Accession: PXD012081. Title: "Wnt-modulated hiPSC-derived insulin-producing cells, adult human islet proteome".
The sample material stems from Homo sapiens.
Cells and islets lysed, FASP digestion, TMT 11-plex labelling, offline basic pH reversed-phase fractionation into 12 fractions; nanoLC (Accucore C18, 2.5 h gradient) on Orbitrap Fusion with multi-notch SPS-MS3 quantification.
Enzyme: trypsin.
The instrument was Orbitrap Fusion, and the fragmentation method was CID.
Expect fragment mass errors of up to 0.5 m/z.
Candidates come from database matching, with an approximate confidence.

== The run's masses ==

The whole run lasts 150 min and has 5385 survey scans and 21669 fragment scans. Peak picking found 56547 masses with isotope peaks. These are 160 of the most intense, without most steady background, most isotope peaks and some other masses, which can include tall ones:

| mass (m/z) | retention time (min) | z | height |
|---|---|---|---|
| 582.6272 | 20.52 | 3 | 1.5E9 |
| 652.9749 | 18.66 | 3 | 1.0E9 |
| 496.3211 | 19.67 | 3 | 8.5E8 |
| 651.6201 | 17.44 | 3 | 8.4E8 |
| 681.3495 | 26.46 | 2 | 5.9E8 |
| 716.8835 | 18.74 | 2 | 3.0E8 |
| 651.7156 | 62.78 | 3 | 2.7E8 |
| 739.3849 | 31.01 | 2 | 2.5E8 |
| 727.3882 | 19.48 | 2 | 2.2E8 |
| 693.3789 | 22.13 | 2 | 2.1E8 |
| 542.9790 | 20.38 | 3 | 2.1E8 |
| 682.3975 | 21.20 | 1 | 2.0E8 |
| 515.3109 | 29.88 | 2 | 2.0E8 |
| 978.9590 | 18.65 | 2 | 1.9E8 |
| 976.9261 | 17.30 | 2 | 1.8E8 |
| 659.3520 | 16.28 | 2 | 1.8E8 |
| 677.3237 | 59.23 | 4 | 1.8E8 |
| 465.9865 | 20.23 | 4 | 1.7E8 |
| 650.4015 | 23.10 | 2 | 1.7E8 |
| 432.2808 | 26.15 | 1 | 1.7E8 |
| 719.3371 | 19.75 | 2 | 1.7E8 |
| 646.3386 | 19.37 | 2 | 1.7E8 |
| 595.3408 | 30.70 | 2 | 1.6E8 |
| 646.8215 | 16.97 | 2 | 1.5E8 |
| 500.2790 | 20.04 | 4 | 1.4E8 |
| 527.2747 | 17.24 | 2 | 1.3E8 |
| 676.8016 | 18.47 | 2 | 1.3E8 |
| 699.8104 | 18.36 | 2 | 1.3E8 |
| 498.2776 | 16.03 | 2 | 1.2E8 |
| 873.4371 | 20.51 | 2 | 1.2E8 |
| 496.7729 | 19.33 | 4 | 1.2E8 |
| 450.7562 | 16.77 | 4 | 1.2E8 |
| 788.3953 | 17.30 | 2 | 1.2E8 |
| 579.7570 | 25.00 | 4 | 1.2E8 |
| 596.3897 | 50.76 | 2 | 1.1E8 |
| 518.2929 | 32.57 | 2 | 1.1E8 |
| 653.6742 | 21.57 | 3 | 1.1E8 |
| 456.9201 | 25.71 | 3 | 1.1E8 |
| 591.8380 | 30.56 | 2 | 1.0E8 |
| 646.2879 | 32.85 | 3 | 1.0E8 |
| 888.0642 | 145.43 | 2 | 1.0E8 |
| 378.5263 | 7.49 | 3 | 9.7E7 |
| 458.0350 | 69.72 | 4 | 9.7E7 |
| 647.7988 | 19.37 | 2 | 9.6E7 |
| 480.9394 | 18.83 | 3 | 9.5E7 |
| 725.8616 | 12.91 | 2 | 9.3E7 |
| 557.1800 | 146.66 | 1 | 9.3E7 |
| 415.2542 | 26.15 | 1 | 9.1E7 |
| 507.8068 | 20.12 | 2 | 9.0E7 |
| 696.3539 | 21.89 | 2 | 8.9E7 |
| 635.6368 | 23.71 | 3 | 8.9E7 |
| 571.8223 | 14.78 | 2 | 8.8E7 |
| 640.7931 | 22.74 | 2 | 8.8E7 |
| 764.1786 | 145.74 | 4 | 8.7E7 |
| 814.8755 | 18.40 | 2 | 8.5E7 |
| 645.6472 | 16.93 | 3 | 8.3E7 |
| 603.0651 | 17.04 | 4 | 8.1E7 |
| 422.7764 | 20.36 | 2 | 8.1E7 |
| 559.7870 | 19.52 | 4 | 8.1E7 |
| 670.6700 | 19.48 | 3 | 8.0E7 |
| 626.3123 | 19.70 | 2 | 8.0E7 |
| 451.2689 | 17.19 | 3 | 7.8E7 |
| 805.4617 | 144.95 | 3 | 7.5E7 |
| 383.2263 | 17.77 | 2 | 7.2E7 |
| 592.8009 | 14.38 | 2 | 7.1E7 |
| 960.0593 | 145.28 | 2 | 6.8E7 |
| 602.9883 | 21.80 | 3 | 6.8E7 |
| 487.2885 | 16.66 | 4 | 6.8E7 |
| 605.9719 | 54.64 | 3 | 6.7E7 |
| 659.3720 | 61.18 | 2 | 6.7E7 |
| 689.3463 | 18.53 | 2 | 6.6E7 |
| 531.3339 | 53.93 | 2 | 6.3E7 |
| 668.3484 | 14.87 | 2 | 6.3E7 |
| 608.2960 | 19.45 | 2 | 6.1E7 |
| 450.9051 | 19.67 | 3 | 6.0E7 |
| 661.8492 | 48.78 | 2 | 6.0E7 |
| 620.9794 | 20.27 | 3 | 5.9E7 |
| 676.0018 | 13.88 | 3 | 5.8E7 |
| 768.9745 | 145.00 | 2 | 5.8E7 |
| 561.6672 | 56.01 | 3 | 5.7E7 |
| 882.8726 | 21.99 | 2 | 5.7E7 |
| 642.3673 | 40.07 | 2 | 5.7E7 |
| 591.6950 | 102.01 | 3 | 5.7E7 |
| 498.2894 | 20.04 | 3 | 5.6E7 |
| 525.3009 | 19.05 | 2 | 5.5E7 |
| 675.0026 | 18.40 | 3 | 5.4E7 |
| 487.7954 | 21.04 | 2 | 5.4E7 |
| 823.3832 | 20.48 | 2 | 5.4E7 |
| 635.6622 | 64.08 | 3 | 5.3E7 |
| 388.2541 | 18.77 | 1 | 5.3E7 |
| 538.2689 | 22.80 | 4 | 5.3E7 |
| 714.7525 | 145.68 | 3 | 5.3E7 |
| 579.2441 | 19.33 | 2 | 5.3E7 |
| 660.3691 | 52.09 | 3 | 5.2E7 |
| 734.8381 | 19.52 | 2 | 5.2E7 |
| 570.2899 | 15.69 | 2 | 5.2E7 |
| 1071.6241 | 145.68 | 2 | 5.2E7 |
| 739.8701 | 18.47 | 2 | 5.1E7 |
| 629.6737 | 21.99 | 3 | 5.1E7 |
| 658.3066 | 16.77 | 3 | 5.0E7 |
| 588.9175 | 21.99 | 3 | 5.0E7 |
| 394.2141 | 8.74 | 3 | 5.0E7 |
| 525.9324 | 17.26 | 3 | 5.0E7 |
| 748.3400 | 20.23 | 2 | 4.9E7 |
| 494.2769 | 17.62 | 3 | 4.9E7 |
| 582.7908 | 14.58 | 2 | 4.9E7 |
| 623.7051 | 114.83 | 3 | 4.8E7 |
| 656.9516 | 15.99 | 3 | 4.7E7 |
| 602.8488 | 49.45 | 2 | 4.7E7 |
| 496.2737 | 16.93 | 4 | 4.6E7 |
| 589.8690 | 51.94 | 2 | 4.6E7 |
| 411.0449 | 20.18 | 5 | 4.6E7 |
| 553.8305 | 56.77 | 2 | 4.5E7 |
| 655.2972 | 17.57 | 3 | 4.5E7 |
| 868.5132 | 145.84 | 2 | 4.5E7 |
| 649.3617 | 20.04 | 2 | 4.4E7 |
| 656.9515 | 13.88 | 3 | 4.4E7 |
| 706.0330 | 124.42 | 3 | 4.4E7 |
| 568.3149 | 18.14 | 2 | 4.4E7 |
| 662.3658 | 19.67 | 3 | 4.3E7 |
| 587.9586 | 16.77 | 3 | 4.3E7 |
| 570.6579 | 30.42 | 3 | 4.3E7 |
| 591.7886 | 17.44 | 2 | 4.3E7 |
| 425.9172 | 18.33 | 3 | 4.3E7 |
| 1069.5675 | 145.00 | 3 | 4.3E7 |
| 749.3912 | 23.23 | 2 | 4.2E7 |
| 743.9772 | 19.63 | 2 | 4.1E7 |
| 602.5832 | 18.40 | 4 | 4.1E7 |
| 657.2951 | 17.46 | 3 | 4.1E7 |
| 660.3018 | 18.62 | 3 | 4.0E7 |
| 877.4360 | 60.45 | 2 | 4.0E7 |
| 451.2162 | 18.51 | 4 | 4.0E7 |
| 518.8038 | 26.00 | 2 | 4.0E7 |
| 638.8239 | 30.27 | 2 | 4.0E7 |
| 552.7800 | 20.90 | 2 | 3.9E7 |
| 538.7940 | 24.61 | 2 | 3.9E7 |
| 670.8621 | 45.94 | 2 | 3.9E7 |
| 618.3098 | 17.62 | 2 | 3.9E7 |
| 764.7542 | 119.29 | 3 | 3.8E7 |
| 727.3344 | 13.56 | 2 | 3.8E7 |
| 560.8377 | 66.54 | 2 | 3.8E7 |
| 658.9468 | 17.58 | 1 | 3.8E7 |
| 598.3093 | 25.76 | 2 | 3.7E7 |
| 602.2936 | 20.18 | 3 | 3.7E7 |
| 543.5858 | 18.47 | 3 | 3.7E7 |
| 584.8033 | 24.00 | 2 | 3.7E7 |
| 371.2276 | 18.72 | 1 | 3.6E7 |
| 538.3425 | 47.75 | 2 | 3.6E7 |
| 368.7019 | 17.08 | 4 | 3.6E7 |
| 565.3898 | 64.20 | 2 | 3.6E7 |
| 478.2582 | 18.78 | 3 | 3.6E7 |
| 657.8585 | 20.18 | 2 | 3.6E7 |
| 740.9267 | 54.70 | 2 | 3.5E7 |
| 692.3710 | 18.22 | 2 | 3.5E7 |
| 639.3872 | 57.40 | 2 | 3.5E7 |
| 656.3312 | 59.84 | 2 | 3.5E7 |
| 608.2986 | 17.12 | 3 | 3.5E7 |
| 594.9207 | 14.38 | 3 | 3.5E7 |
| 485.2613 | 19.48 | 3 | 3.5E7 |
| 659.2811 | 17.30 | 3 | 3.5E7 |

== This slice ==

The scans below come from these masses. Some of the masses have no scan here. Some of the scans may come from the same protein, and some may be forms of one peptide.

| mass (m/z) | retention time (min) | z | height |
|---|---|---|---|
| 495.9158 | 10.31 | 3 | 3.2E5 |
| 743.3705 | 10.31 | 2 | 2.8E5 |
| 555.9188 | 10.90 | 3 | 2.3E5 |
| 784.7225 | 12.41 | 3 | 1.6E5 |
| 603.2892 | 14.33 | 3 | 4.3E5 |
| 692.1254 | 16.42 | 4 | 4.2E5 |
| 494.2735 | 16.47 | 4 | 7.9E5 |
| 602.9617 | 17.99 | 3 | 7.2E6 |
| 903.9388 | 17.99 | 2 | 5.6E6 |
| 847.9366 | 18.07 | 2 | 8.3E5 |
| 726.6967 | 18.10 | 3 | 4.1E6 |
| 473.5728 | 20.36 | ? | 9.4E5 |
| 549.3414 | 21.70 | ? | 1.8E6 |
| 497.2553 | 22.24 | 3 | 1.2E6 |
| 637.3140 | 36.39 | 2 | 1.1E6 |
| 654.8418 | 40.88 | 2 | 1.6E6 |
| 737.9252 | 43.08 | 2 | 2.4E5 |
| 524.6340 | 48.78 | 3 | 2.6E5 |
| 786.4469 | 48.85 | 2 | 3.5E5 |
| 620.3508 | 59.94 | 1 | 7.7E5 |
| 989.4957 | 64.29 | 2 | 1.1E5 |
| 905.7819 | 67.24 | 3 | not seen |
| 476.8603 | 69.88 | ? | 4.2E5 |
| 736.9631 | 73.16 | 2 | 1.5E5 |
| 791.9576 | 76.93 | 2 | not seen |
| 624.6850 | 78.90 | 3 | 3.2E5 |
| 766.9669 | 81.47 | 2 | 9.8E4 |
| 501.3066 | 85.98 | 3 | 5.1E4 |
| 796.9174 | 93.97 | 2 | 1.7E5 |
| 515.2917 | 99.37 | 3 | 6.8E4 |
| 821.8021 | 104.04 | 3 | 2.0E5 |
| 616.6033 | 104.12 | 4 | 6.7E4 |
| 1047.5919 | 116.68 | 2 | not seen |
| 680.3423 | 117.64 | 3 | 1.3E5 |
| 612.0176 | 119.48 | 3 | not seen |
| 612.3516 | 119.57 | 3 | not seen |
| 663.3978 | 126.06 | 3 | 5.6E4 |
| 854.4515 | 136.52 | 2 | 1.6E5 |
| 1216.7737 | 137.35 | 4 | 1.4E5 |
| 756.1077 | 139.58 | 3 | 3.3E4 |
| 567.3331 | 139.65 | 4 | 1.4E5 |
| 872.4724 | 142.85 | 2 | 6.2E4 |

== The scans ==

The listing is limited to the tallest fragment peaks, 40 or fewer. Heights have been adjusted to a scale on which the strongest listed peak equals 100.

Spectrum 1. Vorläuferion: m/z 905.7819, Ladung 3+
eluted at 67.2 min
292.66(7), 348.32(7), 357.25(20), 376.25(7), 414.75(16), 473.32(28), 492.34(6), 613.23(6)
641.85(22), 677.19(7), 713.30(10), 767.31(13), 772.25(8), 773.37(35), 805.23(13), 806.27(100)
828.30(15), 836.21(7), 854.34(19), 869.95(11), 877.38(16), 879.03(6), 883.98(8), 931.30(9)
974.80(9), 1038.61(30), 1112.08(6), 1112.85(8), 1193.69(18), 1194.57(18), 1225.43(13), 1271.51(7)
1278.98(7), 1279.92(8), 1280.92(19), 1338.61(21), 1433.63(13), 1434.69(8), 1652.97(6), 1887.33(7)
Peptide matches:
1. [TMT6plex]-VYFQSPPGAAGEGPGGADDEGPVRR (99%)
Fragment matches:
y17++ 806.27
y22++ 1038.61
y13++ 641.85
y6++ 357.25
b5 854.34
y7++ 414.75
y7 828.30
y12 1225.43
b4 767.31
b12 1433.63
y6 713.30
y20++ 931.30
y21++ 974.80
b12 isotope 1434.69
y23++ 1112.85
b24++ 1271.51
b5-H2O 836.21
y5++ 292.66
y12++ 613.23
b2 492.34

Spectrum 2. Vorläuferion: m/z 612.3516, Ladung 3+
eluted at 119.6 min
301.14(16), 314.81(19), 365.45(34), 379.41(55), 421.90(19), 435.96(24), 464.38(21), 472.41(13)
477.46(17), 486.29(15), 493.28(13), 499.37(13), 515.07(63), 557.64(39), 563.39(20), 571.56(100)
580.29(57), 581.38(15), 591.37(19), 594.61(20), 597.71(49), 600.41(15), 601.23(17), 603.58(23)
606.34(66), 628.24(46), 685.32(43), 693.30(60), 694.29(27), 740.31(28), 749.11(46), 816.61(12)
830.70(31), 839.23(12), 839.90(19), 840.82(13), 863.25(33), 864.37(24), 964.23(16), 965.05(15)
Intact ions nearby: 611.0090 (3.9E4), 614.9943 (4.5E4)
Peptide matches:
1. [TMT6plex]-RIEELTGLLNQYR via the M+1 peak (99%)
Fragment matches:
b8++ 571.56
precursor-H2O+++ 606.34
b7++ 515.07
y5 693.30
y4 580.29
b4++ 379.41
b11++ 749.11
b3 or b9++ 628.24
b10++ 685.32
y7 863.25
b12++ 830.70
y5 isotope 694.29
b5++ 435.96
y10++ 603.58
b3++ 314.81
b6++ 486.29
a3 600.41
y4 isotope 581.38
b2 499.37

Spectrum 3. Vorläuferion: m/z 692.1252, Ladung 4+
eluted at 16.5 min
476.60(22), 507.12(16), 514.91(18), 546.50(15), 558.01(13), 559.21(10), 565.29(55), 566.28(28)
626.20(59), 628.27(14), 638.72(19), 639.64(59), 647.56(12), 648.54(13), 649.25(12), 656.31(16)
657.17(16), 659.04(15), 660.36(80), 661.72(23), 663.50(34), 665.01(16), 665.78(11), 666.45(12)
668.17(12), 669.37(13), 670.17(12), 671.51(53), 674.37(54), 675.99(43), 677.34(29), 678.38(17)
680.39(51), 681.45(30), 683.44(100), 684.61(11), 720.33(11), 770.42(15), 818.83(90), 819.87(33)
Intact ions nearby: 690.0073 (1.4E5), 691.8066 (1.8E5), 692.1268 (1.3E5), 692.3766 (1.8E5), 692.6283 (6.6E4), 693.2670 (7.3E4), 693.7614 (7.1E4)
Peptide matches:
1. [TMT6plex]-RSNVSSPATPTASSSSSTTPTRK[TMT6plex] (90%)
Fragment matches:
y14++ 818.83
b9++ 565.29
b8++ 514.91
y13++ 770.42
b4-NH3 669.37

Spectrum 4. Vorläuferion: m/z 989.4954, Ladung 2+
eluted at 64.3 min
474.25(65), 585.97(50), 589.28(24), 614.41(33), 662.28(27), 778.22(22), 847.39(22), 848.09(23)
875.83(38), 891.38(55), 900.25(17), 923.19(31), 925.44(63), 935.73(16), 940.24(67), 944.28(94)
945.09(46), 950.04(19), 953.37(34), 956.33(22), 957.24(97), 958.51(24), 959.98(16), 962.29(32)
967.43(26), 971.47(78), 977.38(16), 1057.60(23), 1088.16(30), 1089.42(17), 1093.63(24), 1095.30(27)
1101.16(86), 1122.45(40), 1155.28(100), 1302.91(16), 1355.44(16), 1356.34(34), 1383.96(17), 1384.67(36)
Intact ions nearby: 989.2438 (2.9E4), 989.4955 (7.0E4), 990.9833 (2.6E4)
Peptide matches: no confident match

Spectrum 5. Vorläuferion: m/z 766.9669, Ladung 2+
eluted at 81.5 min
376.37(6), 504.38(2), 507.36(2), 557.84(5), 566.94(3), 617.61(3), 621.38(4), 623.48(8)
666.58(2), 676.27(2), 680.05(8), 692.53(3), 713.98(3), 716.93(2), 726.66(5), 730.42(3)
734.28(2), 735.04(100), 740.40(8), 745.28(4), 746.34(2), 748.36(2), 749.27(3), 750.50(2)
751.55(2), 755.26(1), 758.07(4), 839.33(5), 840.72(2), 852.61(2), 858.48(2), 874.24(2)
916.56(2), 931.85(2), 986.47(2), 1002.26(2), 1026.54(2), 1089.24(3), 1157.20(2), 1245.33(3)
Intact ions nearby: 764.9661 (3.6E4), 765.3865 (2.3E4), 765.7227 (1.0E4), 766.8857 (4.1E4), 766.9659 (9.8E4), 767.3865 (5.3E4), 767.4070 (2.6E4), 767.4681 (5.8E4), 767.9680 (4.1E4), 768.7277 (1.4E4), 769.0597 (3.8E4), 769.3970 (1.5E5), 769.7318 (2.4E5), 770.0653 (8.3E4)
Peptide matches:
1. [TMT6plex]-AM[Oxidation]VQQLLQK[TMT6plex] (90%)
Fragment matches:
y1 376.37
precursor-H2O++ 758.07
y4 730.42
y3 617.61
y6 986.47
y2 504.38
b6 916.56

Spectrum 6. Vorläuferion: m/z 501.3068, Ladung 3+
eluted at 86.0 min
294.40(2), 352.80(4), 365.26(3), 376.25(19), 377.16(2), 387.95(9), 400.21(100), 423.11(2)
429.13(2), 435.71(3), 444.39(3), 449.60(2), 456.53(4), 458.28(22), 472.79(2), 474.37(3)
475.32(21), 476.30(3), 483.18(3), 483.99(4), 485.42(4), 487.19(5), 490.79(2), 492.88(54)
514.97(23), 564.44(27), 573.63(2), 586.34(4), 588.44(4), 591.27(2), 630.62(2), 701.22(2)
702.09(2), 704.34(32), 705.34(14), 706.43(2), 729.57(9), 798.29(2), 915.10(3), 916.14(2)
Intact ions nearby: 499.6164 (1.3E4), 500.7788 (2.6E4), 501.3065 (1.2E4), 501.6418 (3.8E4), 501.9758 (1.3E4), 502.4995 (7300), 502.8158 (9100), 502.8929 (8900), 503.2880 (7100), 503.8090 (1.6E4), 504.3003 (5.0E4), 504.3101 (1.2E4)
Peptide matches:
1. [TMT6plex]-M[Oxidation]TILPPVEK[TMT6plex] (98%)
Fragment matches:
y5++ 400.21
b4 704.34
y1 376.25
b4 isotope 705.34
y6++ 456.53
y3-H2O 586.34
b4++ 352.80
b3 591.27

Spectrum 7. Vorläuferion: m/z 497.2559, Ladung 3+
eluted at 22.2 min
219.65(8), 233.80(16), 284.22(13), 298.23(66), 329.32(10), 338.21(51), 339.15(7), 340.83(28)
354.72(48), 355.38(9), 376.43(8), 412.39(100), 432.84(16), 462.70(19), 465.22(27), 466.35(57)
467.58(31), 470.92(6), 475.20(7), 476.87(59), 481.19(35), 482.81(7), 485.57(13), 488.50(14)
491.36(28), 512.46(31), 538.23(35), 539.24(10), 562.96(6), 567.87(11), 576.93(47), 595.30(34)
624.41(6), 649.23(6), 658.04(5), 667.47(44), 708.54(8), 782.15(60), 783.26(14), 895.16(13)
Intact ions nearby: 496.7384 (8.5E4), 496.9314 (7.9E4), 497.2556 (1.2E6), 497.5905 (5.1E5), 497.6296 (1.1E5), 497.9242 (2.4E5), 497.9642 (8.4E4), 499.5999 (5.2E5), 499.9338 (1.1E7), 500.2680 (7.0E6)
Peptide matches:
1. [TMT6plex]-VHELDEAEYR (99%)
Fragment matches:
b5++ 412.39
b3++ 298.23
y6 782.15
b6++ 476.87
b2 466.35
y2 338.21
b4++ 354.72
b8++ 576.93
y5 667.47
y4 538.23
b3 595.30
b7++ 512.46
precursor-H2O+++ 491.36
b2++ 233.80
y6 isotope 783.26
b8-H2O++ 567.87
b1 329.32
y4 isotope 539.24
b4 708.54

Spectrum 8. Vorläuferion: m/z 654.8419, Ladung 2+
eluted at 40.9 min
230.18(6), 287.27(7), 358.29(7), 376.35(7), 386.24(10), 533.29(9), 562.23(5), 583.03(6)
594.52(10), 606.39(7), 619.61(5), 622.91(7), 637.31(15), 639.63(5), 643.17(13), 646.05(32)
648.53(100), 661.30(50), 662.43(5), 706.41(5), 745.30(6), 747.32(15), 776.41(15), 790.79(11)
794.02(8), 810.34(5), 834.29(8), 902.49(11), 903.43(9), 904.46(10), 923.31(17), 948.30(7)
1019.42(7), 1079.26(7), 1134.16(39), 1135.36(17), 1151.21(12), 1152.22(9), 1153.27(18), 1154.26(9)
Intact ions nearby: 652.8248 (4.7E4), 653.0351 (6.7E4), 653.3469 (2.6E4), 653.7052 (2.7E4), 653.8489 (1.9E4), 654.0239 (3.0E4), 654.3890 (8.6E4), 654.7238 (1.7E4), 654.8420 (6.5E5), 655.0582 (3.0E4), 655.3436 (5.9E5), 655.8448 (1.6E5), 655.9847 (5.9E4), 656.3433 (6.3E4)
Peptide matches:
1. [TMT6plex]-GVFDVSNADR (99%)
Fragment matches:
b4 648.53
y6 661.30
b9 1134.16
precursor-H2O++ 646.05
y8 923.31
b5 747.32
y7 776.41
y6-H2O 643.17
b2 386.24
b3 533.29
b6 834.29
b8 1019.42
a2 358.29
b1 287.27
b7 948.30
y6 isotope 662.43
y5 562.23

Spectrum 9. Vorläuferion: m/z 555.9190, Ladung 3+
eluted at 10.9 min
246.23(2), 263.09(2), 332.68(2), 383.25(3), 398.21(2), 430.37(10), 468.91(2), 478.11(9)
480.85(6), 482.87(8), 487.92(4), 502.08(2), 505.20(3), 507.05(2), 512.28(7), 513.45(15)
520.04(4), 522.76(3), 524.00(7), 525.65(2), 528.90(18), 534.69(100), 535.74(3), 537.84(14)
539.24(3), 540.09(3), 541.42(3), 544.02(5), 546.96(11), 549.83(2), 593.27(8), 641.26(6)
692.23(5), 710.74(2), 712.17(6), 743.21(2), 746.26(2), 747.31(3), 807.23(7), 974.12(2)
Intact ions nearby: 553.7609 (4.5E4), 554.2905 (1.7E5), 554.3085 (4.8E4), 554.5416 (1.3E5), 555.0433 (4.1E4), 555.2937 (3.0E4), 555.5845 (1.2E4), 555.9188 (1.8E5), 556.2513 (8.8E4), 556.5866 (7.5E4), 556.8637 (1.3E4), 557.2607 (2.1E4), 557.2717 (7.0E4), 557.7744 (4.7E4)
Peptide matches:
1. [TMT6plex]-TM[Oxidation]DVDM[Oxidation]AEEHAR (99%)
Fragment matches:
b7++ 513.45
y7++ 430.37
b2 478.11
b3 593.27
y4 512.28
b5 807.23
y5 641.26
y6 712.17
b4 692.23
y8++ 487.92
y3 383.25
b11++ 746.26
b10++ 710.74

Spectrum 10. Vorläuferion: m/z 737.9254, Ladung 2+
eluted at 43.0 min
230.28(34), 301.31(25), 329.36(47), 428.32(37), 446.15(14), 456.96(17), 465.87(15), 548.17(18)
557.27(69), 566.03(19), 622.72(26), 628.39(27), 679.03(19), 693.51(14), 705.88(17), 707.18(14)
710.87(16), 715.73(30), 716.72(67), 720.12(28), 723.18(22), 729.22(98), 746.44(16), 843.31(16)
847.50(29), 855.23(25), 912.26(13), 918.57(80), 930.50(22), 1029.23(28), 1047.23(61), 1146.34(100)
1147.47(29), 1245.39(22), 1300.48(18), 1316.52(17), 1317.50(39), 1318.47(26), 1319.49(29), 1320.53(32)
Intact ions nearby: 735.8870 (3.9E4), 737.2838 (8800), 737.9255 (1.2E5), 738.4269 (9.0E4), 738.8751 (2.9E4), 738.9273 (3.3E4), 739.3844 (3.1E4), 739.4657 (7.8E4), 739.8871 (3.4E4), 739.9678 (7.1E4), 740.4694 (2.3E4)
Peptide matches:
1. [TMT6plex]-VVEATNSVTAVR (99%)
Fragment matches:
y11 1146.34
precursor-H2O++ 729.22
y9 918.57
b3 557.27
y10 1047.23
b1 329.36
b2 428.32
y11 isotope 1147.47
y8 847.50
b4 628.39
a1 301.31
b7 930.50
b11 1300.48
b6 843.31
y7 746.44
y4 446.15

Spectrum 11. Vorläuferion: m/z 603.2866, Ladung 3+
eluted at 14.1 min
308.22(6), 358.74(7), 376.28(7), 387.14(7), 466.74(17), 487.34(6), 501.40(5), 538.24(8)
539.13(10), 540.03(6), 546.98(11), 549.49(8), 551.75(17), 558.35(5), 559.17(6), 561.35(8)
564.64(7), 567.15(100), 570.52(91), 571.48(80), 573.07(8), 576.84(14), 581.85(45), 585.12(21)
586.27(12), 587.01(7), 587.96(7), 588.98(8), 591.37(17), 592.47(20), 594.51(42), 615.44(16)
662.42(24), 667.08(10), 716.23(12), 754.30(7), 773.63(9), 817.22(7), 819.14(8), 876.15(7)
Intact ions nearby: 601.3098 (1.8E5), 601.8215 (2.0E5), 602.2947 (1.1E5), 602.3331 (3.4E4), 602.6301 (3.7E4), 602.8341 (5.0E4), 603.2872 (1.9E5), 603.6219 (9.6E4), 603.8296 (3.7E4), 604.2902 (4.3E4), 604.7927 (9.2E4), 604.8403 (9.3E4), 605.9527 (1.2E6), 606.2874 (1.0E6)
Peptide matches:
1. [TMT6plex]-SDGSENLC[Carbamidomethyl]TPQQSR (90%)
Fragment matches:
b7++ 466.74
y5 615.44
y6 716.23
b8++ 546.98
b12++ 773.63
b6 819.14
y7 876.15
b13++ 817.22
y6++ 358.74
y5++ 308.22

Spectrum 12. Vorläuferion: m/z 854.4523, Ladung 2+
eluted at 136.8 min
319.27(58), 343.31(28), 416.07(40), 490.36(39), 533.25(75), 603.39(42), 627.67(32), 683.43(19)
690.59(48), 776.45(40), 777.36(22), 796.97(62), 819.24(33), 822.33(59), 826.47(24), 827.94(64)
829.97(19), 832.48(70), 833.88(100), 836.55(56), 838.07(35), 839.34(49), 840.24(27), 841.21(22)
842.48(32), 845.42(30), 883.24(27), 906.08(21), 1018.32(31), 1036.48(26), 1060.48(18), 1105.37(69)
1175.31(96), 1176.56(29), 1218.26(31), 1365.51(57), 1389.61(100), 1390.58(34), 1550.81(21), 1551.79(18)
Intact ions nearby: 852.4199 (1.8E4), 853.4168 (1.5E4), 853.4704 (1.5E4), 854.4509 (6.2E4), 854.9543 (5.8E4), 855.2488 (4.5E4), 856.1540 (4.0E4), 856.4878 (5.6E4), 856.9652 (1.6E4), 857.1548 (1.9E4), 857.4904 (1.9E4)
Peptide matches:
1. [TMT6plex]-LFLSC[Carbamidomethyl]PIDVDGSR (99%)
Fragment matches:
b10 1389.61
b8 1175.31
y5 533.25
b5-H2O 832.48
y10 1105.37
a5 822.33
y3 319.27
y12 1365.51
b3 603.39
b2 490.36
b10 isotope 1390.58
y11 1218.26
y9 1018.32
precursor-H2O++ 845.42
b1 343.31
y12++ 683.43
b7 1060.48

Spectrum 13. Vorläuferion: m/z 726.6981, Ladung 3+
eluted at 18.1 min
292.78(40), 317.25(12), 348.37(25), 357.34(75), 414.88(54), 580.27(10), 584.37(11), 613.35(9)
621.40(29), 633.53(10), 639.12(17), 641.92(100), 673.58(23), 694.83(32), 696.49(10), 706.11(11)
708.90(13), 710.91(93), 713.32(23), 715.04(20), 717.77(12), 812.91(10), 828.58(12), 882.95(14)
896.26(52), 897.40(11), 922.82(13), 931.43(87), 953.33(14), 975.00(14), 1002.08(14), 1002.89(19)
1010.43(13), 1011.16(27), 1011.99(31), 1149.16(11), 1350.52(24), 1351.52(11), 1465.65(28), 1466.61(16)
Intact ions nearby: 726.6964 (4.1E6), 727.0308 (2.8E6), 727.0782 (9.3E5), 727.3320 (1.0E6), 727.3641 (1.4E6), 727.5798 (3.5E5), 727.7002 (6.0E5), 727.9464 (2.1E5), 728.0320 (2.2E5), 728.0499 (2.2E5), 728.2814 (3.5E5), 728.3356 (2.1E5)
Relative to scan 1, the neutral mass is about 537.25 Da lighter. The peaks in common include scan 1's y5++, y6, y6++, y7++, y12++, y13++ and y20++. Moved by the same mass, divided by the ion's charge: that scan's b5 to 317.25 (b1 here), b12 to 896.26 (b8 here), b24++ to 1002.89 (b20++ here), y21++ to 706.11 (y14++ here).
Peptide matches:
1. [TMT6plex]-SPPGAAGEGPGGADDEGPVRR (99%)
Fragment matches:
y13++ 641.92
y20++ 931.43
y6++ 357.34
y7++ 414.88
b8 896.26
y5++ 292.78
y20+++ or b5-H2O 621.40
b15 1465.65
b14 1350.52
y6 713.32
b20++ 1002.89
b5 639.12
b15 isotope 1466.61
y19++ 882.95
b9 953.33
y20-NH3++ or y20-H2O++ 922.82
b1 317.25
b8 isotope 897.40
b14 isotope 1351.52
y5 584.37
y14++ 706.11
y12++ 613.35

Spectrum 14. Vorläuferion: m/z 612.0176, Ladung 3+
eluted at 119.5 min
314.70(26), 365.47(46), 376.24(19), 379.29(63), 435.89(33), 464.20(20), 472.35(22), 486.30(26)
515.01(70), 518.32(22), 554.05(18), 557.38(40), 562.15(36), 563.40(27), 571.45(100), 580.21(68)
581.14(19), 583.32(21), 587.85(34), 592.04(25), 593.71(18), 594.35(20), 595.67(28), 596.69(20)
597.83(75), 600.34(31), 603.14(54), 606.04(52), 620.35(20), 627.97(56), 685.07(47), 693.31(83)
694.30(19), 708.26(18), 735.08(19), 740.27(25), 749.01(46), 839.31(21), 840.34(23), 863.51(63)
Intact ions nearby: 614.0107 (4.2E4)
Peptide matches:
1. [TMT6plex]-RIEELTGLLNQYR (99%)
Fragment matches:
b8++ 571.45
y5 693.31
b7++ 515.01
y4 580.21
y7 863.51
b4++ 379.29
b9++ 627.97
precursor-H2O+++ 606.04
b10++ 685.07
b11++ 749.01
b5++ 435.89
a3 600.34
b3++ 314.70
b6++ 486.30
y5 isotope 694.30
y4 isotope 581.14

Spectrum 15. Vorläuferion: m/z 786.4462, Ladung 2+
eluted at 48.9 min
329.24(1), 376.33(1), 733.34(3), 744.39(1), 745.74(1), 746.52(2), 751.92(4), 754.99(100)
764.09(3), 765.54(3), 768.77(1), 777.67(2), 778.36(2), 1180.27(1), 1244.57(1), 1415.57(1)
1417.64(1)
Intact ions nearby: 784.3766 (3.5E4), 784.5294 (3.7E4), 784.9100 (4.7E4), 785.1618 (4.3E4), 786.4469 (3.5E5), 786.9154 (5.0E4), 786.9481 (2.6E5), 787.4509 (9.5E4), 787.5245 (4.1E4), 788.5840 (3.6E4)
Peptide matches:
1. [TMT6plex]-VYSQLTM[Oxidation]QK[TMT6plex] (90%)
Fragment matches:
y1 376.33
b1 329.24

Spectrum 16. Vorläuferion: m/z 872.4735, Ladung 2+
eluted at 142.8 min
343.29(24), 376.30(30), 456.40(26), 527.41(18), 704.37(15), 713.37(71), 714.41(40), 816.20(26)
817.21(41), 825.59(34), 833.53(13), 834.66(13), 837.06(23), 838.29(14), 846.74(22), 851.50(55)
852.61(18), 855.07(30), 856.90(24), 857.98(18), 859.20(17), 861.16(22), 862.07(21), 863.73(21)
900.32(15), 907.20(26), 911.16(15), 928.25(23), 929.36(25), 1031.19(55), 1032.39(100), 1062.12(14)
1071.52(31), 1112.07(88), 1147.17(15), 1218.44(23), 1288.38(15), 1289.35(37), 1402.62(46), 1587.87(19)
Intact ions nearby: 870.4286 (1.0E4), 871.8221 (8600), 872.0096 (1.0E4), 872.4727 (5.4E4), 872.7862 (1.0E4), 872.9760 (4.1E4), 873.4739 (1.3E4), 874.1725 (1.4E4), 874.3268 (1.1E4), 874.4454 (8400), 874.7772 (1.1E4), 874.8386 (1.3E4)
Peptide matches:
1. [TMT6plex]-LLAADSQPWGGPFR (90%)
Fragment matches:
b5 713.37
y9 1031.19
b5 isotope 714.41
b2 456.40
y7 816.20
b1 343.29
b7 928.25
b3 527.41
a7 900.32
y12 1288.38

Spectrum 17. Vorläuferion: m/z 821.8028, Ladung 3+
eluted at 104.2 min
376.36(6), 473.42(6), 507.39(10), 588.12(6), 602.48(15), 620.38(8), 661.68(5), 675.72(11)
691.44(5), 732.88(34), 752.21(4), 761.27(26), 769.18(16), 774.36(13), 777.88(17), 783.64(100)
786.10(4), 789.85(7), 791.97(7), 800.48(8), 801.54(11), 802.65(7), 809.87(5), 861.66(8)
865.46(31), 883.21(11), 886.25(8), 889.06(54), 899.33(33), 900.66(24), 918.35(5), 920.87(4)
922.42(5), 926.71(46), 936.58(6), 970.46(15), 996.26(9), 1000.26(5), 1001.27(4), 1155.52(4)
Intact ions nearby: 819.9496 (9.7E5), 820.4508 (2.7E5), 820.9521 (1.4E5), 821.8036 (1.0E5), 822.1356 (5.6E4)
Peptide matches:
1. [TMT6plex]-K[TMT6plex]TLPSGC[Carbamidomethyl]FNTPSIEK[TMT6plex]P (98%)
Fragment matches:
b9++ 732.88
y6 899.33
y3 602.48
b3 801.54
b8++ 675.72
b14++ 996.26
y2 473.42

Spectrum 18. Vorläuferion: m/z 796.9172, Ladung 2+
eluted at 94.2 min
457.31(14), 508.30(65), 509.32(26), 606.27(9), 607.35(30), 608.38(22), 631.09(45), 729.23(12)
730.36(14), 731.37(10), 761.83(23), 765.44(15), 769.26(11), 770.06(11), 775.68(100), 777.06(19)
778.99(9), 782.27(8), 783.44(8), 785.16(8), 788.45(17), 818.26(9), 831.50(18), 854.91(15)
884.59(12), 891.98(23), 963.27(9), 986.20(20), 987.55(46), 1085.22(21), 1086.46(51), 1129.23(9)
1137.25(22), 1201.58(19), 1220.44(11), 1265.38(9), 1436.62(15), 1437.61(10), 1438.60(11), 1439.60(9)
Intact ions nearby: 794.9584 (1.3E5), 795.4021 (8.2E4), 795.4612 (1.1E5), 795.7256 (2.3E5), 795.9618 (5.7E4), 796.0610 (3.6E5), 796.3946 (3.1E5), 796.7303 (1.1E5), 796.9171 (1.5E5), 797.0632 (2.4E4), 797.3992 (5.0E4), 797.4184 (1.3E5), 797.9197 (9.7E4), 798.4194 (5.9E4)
Peptide matches:
1. [TMT6plex]-YDVPLSWEQAR (60%)
Fragment matches:
b2 508.30
b3 607.35
b2 isotope 509.32
y9 1085.22
y8 986.20
b8-H2O 1201.58

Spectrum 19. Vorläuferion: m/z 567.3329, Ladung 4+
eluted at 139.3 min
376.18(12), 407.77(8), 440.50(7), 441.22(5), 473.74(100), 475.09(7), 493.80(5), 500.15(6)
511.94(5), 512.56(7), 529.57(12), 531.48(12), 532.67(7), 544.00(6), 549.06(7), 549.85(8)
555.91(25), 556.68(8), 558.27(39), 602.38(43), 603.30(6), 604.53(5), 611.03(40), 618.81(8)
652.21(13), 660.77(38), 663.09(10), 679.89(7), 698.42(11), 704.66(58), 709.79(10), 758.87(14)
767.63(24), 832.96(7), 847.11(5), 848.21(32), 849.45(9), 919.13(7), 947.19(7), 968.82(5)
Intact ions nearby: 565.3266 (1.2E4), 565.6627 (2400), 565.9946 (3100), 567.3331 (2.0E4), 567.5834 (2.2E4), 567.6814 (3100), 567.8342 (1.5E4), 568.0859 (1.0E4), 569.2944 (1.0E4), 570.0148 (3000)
Peptide matches:
1. [TMT6plex]-TVTAMDVVYALK[TMT6plex]RQGR (99%)
Fragment matches:
y10+++ 473.74
b4 602.38
y8++ 611.03
y9++ 660.77
b6 848.21
y12+++ 555.91
y11++ 767.63
y7++ 529.57
b3 531.48
b15+++ 698.42
y10++ 709.79
y14++ 919.13
y12++ 832.96
b4 isotope 603.30
y6++ 493.80

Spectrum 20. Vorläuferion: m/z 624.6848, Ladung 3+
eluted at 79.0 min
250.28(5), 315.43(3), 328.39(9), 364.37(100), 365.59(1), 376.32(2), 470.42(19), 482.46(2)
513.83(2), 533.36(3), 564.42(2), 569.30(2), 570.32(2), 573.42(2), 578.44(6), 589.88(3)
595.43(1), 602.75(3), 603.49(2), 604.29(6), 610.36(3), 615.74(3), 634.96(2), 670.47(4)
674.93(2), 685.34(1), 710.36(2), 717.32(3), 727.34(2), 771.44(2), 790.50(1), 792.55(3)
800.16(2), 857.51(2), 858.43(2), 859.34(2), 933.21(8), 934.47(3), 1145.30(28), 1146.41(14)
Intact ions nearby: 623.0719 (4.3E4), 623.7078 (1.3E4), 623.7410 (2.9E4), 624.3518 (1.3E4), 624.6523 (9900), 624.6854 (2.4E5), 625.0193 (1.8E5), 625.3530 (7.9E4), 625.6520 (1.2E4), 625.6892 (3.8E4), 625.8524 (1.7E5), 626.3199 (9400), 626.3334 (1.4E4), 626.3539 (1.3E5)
Peptide matches:
1. [TMT6plex]-LRLDPDSEIATTGVR (99%)
Fragment matches:
b4++ 364.37
y11 1145.30
b6++ 470.42
y11 isotope 1146.41
y9 933.21
b8++ 578.44
y6 604.29
b2++ 250.28
b10++ 670.47
y7 717.32
y5 533.36
b9++ 634.96
b13++ 800.16
b4 727.34

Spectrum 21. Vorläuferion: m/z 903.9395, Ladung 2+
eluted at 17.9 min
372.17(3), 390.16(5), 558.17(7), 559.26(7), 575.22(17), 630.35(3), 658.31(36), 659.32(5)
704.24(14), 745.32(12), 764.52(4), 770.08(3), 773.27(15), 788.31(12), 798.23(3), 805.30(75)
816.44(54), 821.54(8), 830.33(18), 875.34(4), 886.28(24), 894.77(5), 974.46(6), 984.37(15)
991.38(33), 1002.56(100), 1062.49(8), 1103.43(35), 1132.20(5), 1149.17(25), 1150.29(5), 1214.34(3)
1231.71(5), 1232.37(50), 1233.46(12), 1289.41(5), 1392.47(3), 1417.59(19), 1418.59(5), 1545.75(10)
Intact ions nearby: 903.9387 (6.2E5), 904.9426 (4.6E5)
Peptide matches:
1. [TMT6plex]-GQGSVSASVTEGQQNE (99%)
Fragment matches:
b9 1002.56
y7 805.30
b7 816.44
b5 658.31
b10 1103.43
y9 991.38
y8-H2O or b8-NH3 886.28
b13 1417.59
y5 575.22
b9-H2O 984.37
y6 704.24
b6 745.32
y7-NH3 or a7 788.31
b14 1545.75
y10 1062.49
b4 559.26
y5-NH3 558.17
b13 isotope 1418.59
y3 390.16
b5 isotope 659.32
precursor-H2O++ 894.77
a8 875.34
y14 1392.47
a5 630.35
y3-H2O 372.17

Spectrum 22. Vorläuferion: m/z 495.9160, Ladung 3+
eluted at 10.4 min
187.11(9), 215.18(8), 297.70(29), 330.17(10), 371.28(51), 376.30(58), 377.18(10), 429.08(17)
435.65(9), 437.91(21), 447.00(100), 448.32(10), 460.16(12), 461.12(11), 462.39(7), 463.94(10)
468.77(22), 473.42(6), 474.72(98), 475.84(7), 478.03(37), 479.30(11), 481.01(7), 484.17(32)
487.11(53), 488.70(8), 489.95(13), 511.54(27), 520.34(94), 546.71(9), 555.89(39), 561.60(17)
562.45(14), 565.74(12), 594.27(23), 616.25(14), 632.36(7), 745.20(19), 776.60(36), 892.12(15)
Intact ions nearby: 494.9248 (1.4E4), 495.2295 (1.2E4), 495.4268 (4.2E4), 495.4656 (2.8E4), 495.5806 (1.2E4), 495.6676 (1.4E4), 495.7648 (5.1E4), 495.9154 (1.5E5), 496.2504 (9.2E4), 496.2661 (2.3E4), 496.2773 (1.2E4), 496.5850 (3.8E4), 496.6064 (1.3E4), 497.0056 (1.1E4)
Peptide matches:
1. [TMT6plex]-QEEEM[Oxidation]M[Oxidation]AK[TMT6plex] (99%)
Fragment matches:
y2 or b5++ 447.00
b6++ 520.34
y1 376.30
b2 487.11
y4++ 371.28
b7++ 555.89
y3++ 297.70
y3 594.27
b4 745.20
y2-H2O 429.08
b5 892.12
b3 616.25
precursor-H2O+++ 489.95
y1 isotope 377.18
a1 330.17
b7-H2O++ 546.71
y5++ 435.65

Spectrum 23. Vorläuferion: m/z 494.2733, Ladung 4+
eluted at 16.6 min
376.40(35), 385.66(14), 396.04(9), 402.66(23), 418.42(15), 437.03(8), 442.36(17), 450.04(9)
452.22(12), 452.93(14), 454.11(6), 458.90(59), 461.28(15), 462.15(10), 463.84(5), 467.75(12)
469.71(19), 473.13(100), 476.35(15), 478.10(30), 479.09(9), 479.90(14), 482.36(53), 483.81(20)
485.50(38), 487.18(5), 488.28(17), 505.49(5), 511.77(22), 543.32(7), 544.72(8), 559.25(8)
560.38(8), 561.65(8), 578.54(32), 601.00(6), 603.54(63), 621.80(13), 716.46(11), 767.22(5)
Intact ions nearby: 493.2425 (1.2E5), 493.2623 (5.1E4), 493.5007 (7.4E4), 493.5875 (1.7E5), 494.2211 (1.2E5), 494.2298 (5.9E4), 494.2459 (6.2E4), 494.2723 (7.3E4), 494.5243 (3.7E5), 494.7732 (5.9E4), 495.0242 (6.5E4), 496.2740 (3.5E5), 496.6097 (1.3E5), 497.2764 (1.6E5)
Peptide matches:
1. [TMT6plex]-RREPGAPPDPETPAVR (35%)
Fragment matches:
b9++ 603.54
y4 442.36
b11++ 716.46
y5 543.32
b12++ 767.22

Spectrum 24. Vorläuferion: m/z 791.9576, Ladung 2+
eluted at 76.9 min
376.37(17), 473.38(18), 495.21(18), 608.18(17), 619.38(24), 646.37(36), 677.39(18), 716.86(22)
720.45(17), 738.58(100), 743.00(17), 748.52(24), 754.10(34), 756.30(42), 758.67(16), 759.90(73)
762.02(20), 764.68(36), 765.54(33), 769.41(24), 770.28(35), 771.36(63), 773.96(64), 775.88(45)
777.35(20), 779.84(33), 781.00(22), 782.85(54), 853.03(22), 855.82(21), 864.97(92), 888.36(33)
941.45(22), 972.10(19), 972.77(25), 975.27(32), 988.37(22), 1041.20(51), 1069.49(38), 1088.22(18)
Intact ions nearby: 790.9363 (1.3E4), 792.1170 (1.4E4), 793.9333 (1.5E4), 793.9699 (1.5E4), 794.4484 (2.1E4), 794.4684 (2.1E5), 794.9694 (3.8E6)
Peptide matches:
1. [TMT6plex]-DVVVSVEYSK[TMT6plex] (90%)
Fragment matches:
precursor-H2O++ 782.85
y6 941.45
y1 376.37

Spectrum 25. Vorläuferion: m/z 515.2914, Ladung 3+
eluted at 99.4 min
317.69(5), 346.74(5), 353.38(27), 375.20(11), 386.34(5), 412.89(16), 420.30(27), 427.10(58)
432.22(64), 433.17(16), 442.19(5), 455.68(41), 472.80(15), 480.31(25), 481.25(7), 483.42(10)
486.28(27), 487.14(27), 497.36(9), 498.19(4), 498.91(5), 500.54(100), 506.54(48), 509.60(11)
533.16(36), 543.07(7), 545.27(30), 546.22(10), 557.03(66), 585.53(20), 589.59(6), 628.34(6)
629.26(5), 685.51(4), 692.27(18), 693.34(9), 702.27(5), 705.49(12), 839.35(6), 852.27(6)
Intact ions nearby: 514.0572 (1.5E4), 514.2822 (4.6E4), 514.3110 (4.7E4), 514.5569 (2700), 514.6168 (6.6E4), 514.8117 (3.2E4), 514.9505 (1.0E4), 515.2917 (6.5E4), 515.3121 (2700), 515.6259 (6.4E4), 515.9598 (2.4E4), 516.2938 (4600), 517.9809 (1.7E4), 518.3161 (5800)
Peptide matches:
1. [TMT6plex]-HLPGAFFLGAER (99%)
Fragment matches:
b7++ 500.54
b8++ 557.03
y4 432.22
b6++ 427.10
y8++ 455.68
y10++ 533.16
y5 545.27
y7++ 420.30
b5++ 353.38
b2 480.31
b9++ 585.53
y6 692.27
y4 isotope 433.17
b5 705.49
precursor-H2O+++ 509.60
y3 375.20
y5 isotope 546.22
y6 isotope 693.34
b2 isotope 481.25
y11++ 589.59
y7 839.35
y6++ 346.74
b4++ 317.69
b11++ 685.51

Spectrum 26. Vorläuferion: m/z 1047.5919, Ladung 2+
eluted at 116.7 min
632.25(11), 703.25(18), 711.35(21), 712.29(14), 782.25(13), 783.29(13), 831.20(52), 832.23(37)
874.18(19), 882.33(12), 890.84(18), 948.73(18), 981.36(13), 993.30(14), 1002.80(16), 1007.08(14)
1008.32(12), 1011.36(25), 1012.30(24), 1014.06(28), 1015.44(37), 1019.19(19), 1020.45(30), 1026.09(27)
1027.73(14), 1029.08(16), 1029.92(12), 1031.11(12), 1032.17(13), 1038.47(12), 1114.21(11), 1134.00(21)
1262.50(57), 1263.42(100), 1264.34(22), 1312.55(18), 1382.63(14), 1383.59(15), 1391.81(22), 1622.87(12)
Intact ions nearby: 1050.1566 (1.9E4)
Peptide matches:
1. [TMT6plex]-ELC[Carbamidomethyl]AQPGQVVAPGAVLVR via the M+1 peak (30%)
2. [TMT6plex]-ELC[Carbamidomethyl]AQ[Deamidated]PGQVVAPGAVLVR (30%)
3. [TMT6plex]-ELC[Carbamidomethyl]AQPGQ[Deamidated]VVAPGAVLVR (10%)
The extra dalton could be deamidation or an isotope peak.
Fragment matches under the best match:
y13 1262.50
b5 831.20
y7 711.35
b4 703.25
b11 1382.63
y8 782.25
b3 632.25

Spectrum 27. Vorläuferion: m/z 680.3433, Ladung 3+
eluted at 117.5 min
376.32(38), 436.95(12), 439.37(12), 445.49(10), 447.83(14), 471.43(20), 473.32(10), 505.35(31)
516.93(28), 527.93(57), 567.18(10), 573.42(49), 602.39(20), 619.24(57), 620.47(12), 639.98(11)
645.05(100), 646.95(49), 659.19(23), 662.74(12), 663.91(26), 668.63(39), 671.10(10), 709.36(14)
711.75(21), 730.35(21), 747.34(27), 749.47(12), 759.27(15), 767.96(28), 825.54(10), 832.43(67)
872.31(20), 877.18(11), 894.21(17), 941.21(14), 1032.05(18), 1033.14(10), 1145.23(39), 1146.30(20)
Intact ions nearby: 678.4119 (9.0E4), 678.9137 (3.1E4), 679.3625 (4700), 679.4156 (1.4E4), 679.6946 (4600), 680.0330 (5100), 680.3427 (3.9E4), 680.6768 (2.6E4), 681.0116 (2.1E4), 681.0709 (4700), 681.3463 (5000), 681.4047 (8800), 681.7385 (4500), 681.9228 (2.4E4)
Peptide matches:
1. [TMT6plex]-VGC[Carbamidomethyl]YYC[Carbamidomethyl]LFQNEK[TMT6plex] (99%)
Fragment matches:
b11++ 832.43
y3 619.24
b8++ 646.95
b7++ 573.42
b7 1145.23
y1 376.32
y2 505.35
b6++ 516.93
b10++ 767.96
y4 or y9++ 747.34
y4-NH3 730.35
b5 872.31
b7 isotope 1146.30
y5 894.21
y5++ 447.83
b4 709.36

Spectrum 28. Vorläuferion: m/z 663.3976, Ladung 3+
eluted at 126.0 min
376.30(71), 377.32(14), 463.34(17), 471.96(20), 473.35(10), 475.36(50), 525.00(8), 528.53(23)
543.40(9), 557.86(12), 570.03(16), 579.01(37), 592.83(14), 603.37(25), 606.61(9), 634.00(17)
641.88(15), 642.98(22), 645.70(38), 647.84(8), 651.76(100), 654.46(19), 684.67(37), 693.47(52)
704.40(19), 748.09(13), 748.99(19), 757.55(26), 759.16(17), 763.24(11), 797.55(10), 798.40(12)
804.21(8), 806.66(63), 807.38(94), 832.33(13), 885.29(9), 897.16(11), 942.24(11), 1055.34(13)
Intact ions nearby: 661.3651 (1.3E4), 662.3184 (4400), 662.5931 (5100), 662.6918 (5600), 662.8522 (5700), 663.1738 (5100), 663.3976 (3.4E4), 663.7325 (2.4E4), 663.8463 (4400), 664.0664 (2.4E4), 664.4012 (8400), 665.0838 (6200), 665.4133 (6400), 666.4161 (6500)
Peptide matches:
1. [TMT6plex]-AELAASLGLTQTQVK[TMT6plex] (99%)
Fragment matches:
b14++ 807.38
y1 376.30
b12++ 693.47
y2 475.36
b12-H2O++ 684.67
b10++ 579.01
b13++ 757.55
y3 603.37
b9++ 528.53
b11++ 642.98
b8++ 471.96
y4 704.40
b11-H2O++ 634.00
b10-H2O++ 570.03
y1 isotope 377.32
b3 or y8-H2O++ 543.40

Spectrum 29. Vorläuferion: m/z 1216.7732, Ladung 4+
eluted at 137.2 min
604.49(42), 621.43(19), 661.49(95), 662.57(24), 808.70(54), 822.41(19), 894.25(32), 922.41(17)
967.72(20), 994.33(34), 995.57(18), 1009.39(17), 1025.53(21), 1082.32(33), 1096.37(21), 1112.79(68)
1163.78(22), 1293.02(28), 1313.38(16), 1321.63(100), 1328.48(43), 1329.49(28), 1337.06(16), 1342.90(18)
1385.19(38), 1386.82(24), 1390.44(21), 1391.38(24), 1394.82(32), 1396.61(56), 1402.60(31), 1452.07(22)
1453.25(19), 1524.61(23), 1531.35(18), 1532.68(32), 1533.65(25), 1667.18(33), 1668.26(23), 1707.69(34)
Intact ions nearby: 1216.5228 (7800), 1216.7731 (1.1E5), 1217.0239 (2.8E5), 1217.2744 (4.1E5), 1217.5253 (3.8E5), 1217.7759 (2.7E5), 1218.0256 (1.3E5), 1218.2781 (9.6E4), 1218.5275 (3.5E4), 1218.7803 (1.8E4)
Peptide matches: no peptide assigned

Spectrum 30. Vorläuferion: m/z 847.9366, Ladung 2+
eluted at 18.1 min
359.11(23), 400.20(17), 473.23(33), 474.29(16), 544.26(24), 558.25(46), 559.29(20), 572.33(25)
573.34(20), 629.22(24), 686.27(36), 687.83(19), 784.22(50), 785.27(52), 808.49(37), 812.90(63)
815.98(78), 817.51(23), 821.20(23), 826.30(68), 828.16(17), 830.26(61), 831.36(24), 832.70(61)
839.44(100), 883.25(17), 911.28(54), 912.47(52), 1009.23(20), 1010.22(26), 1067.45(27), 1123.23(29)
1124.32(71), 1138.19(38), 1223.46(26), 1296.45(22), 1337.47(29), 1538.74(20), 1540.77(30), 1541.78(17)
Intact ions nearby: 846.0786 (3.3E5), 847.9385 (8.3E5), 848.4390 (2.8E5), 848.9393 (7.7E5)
Peptide matches:
1. [TMT6plex]-ENVGGPGAPEGTPAGR (99%)
Fragment matches:
b8 911.28
y8 784.22
y6 558.25
b5 686.27
b2 473.23
y13 1123.23
b3 572.33
b4 629.22
a3 544.26
b1 359.11
y11 1009.23
y6 isotope 559.29
y4 400.20

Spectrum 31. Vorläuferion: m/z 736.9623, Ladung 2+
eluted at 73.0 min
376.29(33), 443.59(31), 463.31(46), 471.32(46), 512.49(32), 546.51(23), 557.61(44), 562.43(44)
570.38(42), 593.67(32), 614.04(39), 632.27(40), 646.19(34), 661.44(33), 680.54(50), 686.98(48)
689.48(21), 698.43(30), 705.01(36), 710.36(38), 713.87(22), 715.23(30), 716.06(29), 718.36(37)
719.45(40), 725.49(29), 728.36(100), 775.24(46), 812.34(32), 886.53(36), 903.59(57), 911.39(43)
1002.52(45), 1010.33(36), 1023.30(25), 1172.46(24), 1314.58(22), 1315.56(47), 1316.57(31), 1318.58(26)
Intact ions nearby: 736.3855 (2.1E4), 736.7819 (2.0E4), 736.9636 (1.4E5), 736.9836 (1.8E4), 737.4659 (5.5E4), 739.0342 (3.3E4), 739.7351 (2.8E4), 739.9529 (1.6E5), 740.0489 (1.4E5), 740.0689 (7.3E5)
Peptide matches:
1. [TMT6plex]-AGLVQNVVSK[TMT6plex] (99%)
Fragment matches:
y6 903.59
b3 471.32
y2 463.31
y7 1002.52
y3 562.43
b4 570.38
y4 661.44
y1 376.29
b6 812.34
b5 698.43

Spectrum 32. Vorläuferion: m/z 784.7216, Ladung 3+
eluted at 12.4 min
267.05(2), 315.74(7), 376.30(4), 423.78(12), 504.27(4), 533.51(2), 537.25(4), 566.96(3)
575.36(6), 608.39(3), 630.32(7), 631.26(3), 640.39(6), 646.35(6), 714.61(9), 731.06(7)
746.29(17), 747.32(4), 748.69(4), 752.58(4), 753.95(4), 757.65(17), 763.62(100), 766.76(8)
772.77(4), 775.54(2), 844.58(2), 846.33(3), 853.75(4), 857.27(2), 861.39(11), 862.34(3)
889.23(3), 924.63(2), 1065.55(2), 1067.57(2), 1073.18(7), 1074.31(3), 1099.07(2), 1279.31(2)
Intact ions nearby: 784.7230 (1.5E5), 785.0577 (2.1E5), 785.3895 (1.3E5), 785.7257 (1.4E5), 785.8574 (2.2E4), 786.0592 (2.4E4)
Peptide matches:
1. [TMT6plex]-ERN[Deamidated]TDQASM[Oxidation]PDNTAAQK[TMT6plex] (95%)
Fragment matches:
b11++ 746.29
b5++ 423.78
y6 861.39
b3++ 315.74
b3 630.32
b9++ 640.39
y3 575.36
y4 646.35
y2 504.27
y1 376.30
y12++ 753.95
y8++ 537.25
y6 isotope 862.34
b5 846.33
b8++ 566.96
b3 isotope 631.26

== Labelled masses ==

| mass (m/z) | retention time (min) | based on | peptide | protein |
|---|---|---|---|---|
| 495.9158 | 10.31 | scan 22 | [TMT6plex]-QEEEM[Oxidation]M[Oxidation]AK[TMT6plex] | MYH9 |
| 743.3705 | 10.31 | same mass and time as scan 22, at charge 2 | [TMT6plex]-QEEEM[Oxidation]M[Oxidation]AK[TMT6plex] | MYH9 |
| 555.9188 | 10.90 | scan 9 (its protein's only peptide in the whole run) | [TMT6plex]-TM[Oxidation]DVDM[Oxidation]AEEHAR | MAGED4 (rests on one peptide) |
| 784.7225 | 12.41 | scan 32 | [TMT6plex]-ERN[Deamidated]TDQASM[Oxidation]PDNTAAQK[TMT6plex] | MYH9 (or a close relative) |
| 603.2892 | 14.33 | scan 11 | [TMT6plex]-SDGSENLC[Carbamidomethyl]TPQQSR | PCM1 |
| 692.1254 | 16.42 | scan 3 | [TMT6plex]-RSNVSSPATPTASSSSSTTPTRK[TMT6plex] | TP53BP1 |
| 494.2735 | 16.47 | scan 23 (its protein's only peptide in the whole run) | [TMT6plex]-RREPGAPPDPETPAVR (only a guess) | ARHGEF10, if the peptide is right (rests on one peptide) |
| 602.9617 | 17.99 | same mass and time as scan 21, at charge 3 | [TMT6plex]-GQGSVSASVTEGQQNE | SEC13 |
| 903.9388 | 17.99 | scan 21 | [TMT6plex]-GQGSVSASVTEGQQNE | SEC13 |
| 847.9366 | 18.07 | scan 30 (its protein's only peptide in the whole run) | [TMT6plex]-ENVGGPGAPEGTPAGR | BICRA (rests on one peptide) |
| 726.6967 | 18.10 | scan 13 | [TMT6plex]-SPPGAAGEGPGGADDEGPVRR | PPP1R14B |
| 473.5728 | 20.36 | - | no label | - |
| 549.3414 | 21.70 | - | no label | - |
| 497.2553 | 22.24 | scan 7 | [TMT6plex]-VHELDEAEYR | PSME1 |
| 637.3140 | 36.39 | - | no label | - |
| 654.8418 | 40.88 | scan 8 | [TMT6plex]-GVFDVSNADR | CKB |
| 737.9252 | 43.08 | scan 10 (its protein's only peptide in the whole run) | [TMT6plex]-VVEATNSVTAVR | ATRX (rests on one peptide) |
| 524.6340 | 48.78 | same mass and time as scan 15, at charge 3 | [TMT6plex]-VYSQLTM[Oxidation]QK[TMT6plex] | EPS8L2 |
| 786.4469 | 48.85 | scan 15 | [TMT6plex]-VYSQLTM[Oxidation]QK[TMT6plex] | EPS8L2 |
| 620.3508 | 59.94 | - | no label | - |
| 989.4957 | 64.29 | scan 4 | no label | - |
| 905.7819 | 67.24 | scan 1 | [TMT6plex]-VYFQSPPGAAGEGPGGADDEGPVRR | PPP1R14B |
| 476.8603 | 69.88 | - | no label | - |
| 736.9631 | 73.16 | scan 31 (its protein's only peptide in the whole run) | [TMT6plex]-AGLVQNVVSK[TMT6plex] | SLC22A23 (rests on one peptide) |
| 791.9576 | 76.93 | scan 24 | [TMT6plex]-DVVVSVEYSK[TMT6plex] | SLC12A2 |
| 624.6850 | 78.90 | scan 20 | [TMT6plex]-LRLDPDSEIATTGVR | PIAS4 |
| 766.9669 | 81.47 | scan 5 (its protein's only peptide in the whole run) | [TMT6plex]-AM[Oxidation]VQQLLQK[TMT6plex] | DDX10 (rests on one peptide) |
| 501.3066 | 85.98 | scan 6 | [TMT6plex]-M[Oxidation]TILPPVEK[TMT6plex] | GPT2 |
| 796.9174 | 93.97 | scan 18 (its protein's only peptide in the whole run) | [TMT6plex]-YDVPLSWEQAR (uncertain) | MCM3AP, if the peptide is right (rests on one peptide) |
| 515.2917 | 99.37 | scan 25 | [TMT6plex]-HLPGAFFLGAER | ZCCHC3 |
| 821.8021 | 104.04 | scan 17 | [TMT6plex]-K[TMT6plex]TLPSGC[Carbamidomethyl]FNTPSIEK[TMT6plex]P | LAMC1 |
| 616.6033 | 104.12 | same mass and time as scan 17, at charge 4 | [TMT6plex]-K[TMT6plex]TLPSGC[Carbamidomethyl]FNTPSIEK[TMT6plex]P | LAMC1 |
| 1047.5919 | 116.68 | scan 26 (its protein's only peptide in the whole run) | [TMT6plex]-ELC[Carbamidomethyl]AQPGQVVAPGAVLVR via the M+1 peak (only a guess) | CTDP1, if the peptide is right (rests on one peptide) |
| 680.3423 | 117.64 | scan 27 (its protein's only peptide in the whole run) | [TMT6plex]-VGC[Carbamidomethyl]YYC[Carbamidomethyl]LFQNEK[TMT6plex] | C17orf75 (rests on one peptide) |
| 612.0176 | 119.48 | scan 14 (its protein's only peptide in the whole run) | [TMT6plex]-RIEELTGLLNQYR | PPFIBP2 (rests on one peptide) |
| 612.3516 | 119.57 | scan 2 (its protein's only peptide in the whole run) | [TMT6plex]-RIEELTGLLNQYR via the M+1 peak | PPFIBP2 (rests on one peptide) |
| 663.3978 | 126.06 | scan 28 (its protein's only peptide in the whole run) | [TMT6plex]-AELAASLGLTQTQVK[TMT6plex] | DLX1 (or a close relative) (rests on one peptide) |
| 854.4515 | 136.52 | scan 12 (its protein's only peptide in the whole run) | [TMT6plex]-LFLSC[Carbamidomethyl]PIDVDGSR | NAV2 (rests on one peptide) |
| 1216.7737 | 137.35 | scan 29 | no label | - |
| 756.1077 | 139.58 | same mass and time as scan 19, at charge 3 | [TMT6plex]-TVTAMDVVYALK[TMT6plex]RQGR | H4C1 |
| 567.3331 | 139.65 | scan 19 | [TMT6plex]-TVTAMDVVYALK[TMT6plex]RQGR | H4C1 |
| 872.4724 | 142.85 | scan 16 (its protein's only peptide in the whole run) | [TMT6plex]-LLAADSQPWGGPFR | CRB2 (rests on one peptide) |

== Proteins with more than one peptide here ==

- Scans 1 and 13: 2 peptides of Protein phosphatase 1 regulatory subunit 14B (PPP1R14B, Q96C90). These scans cover residues 28-52 of its 147 residues.
- Scans 22 and 32: 2 peptides of Myosin-9 (MYH9, P35579). These scans cover residues 357-373 and 843-850 of its 1960 residues. 1 of the peptides could also come from a close relative.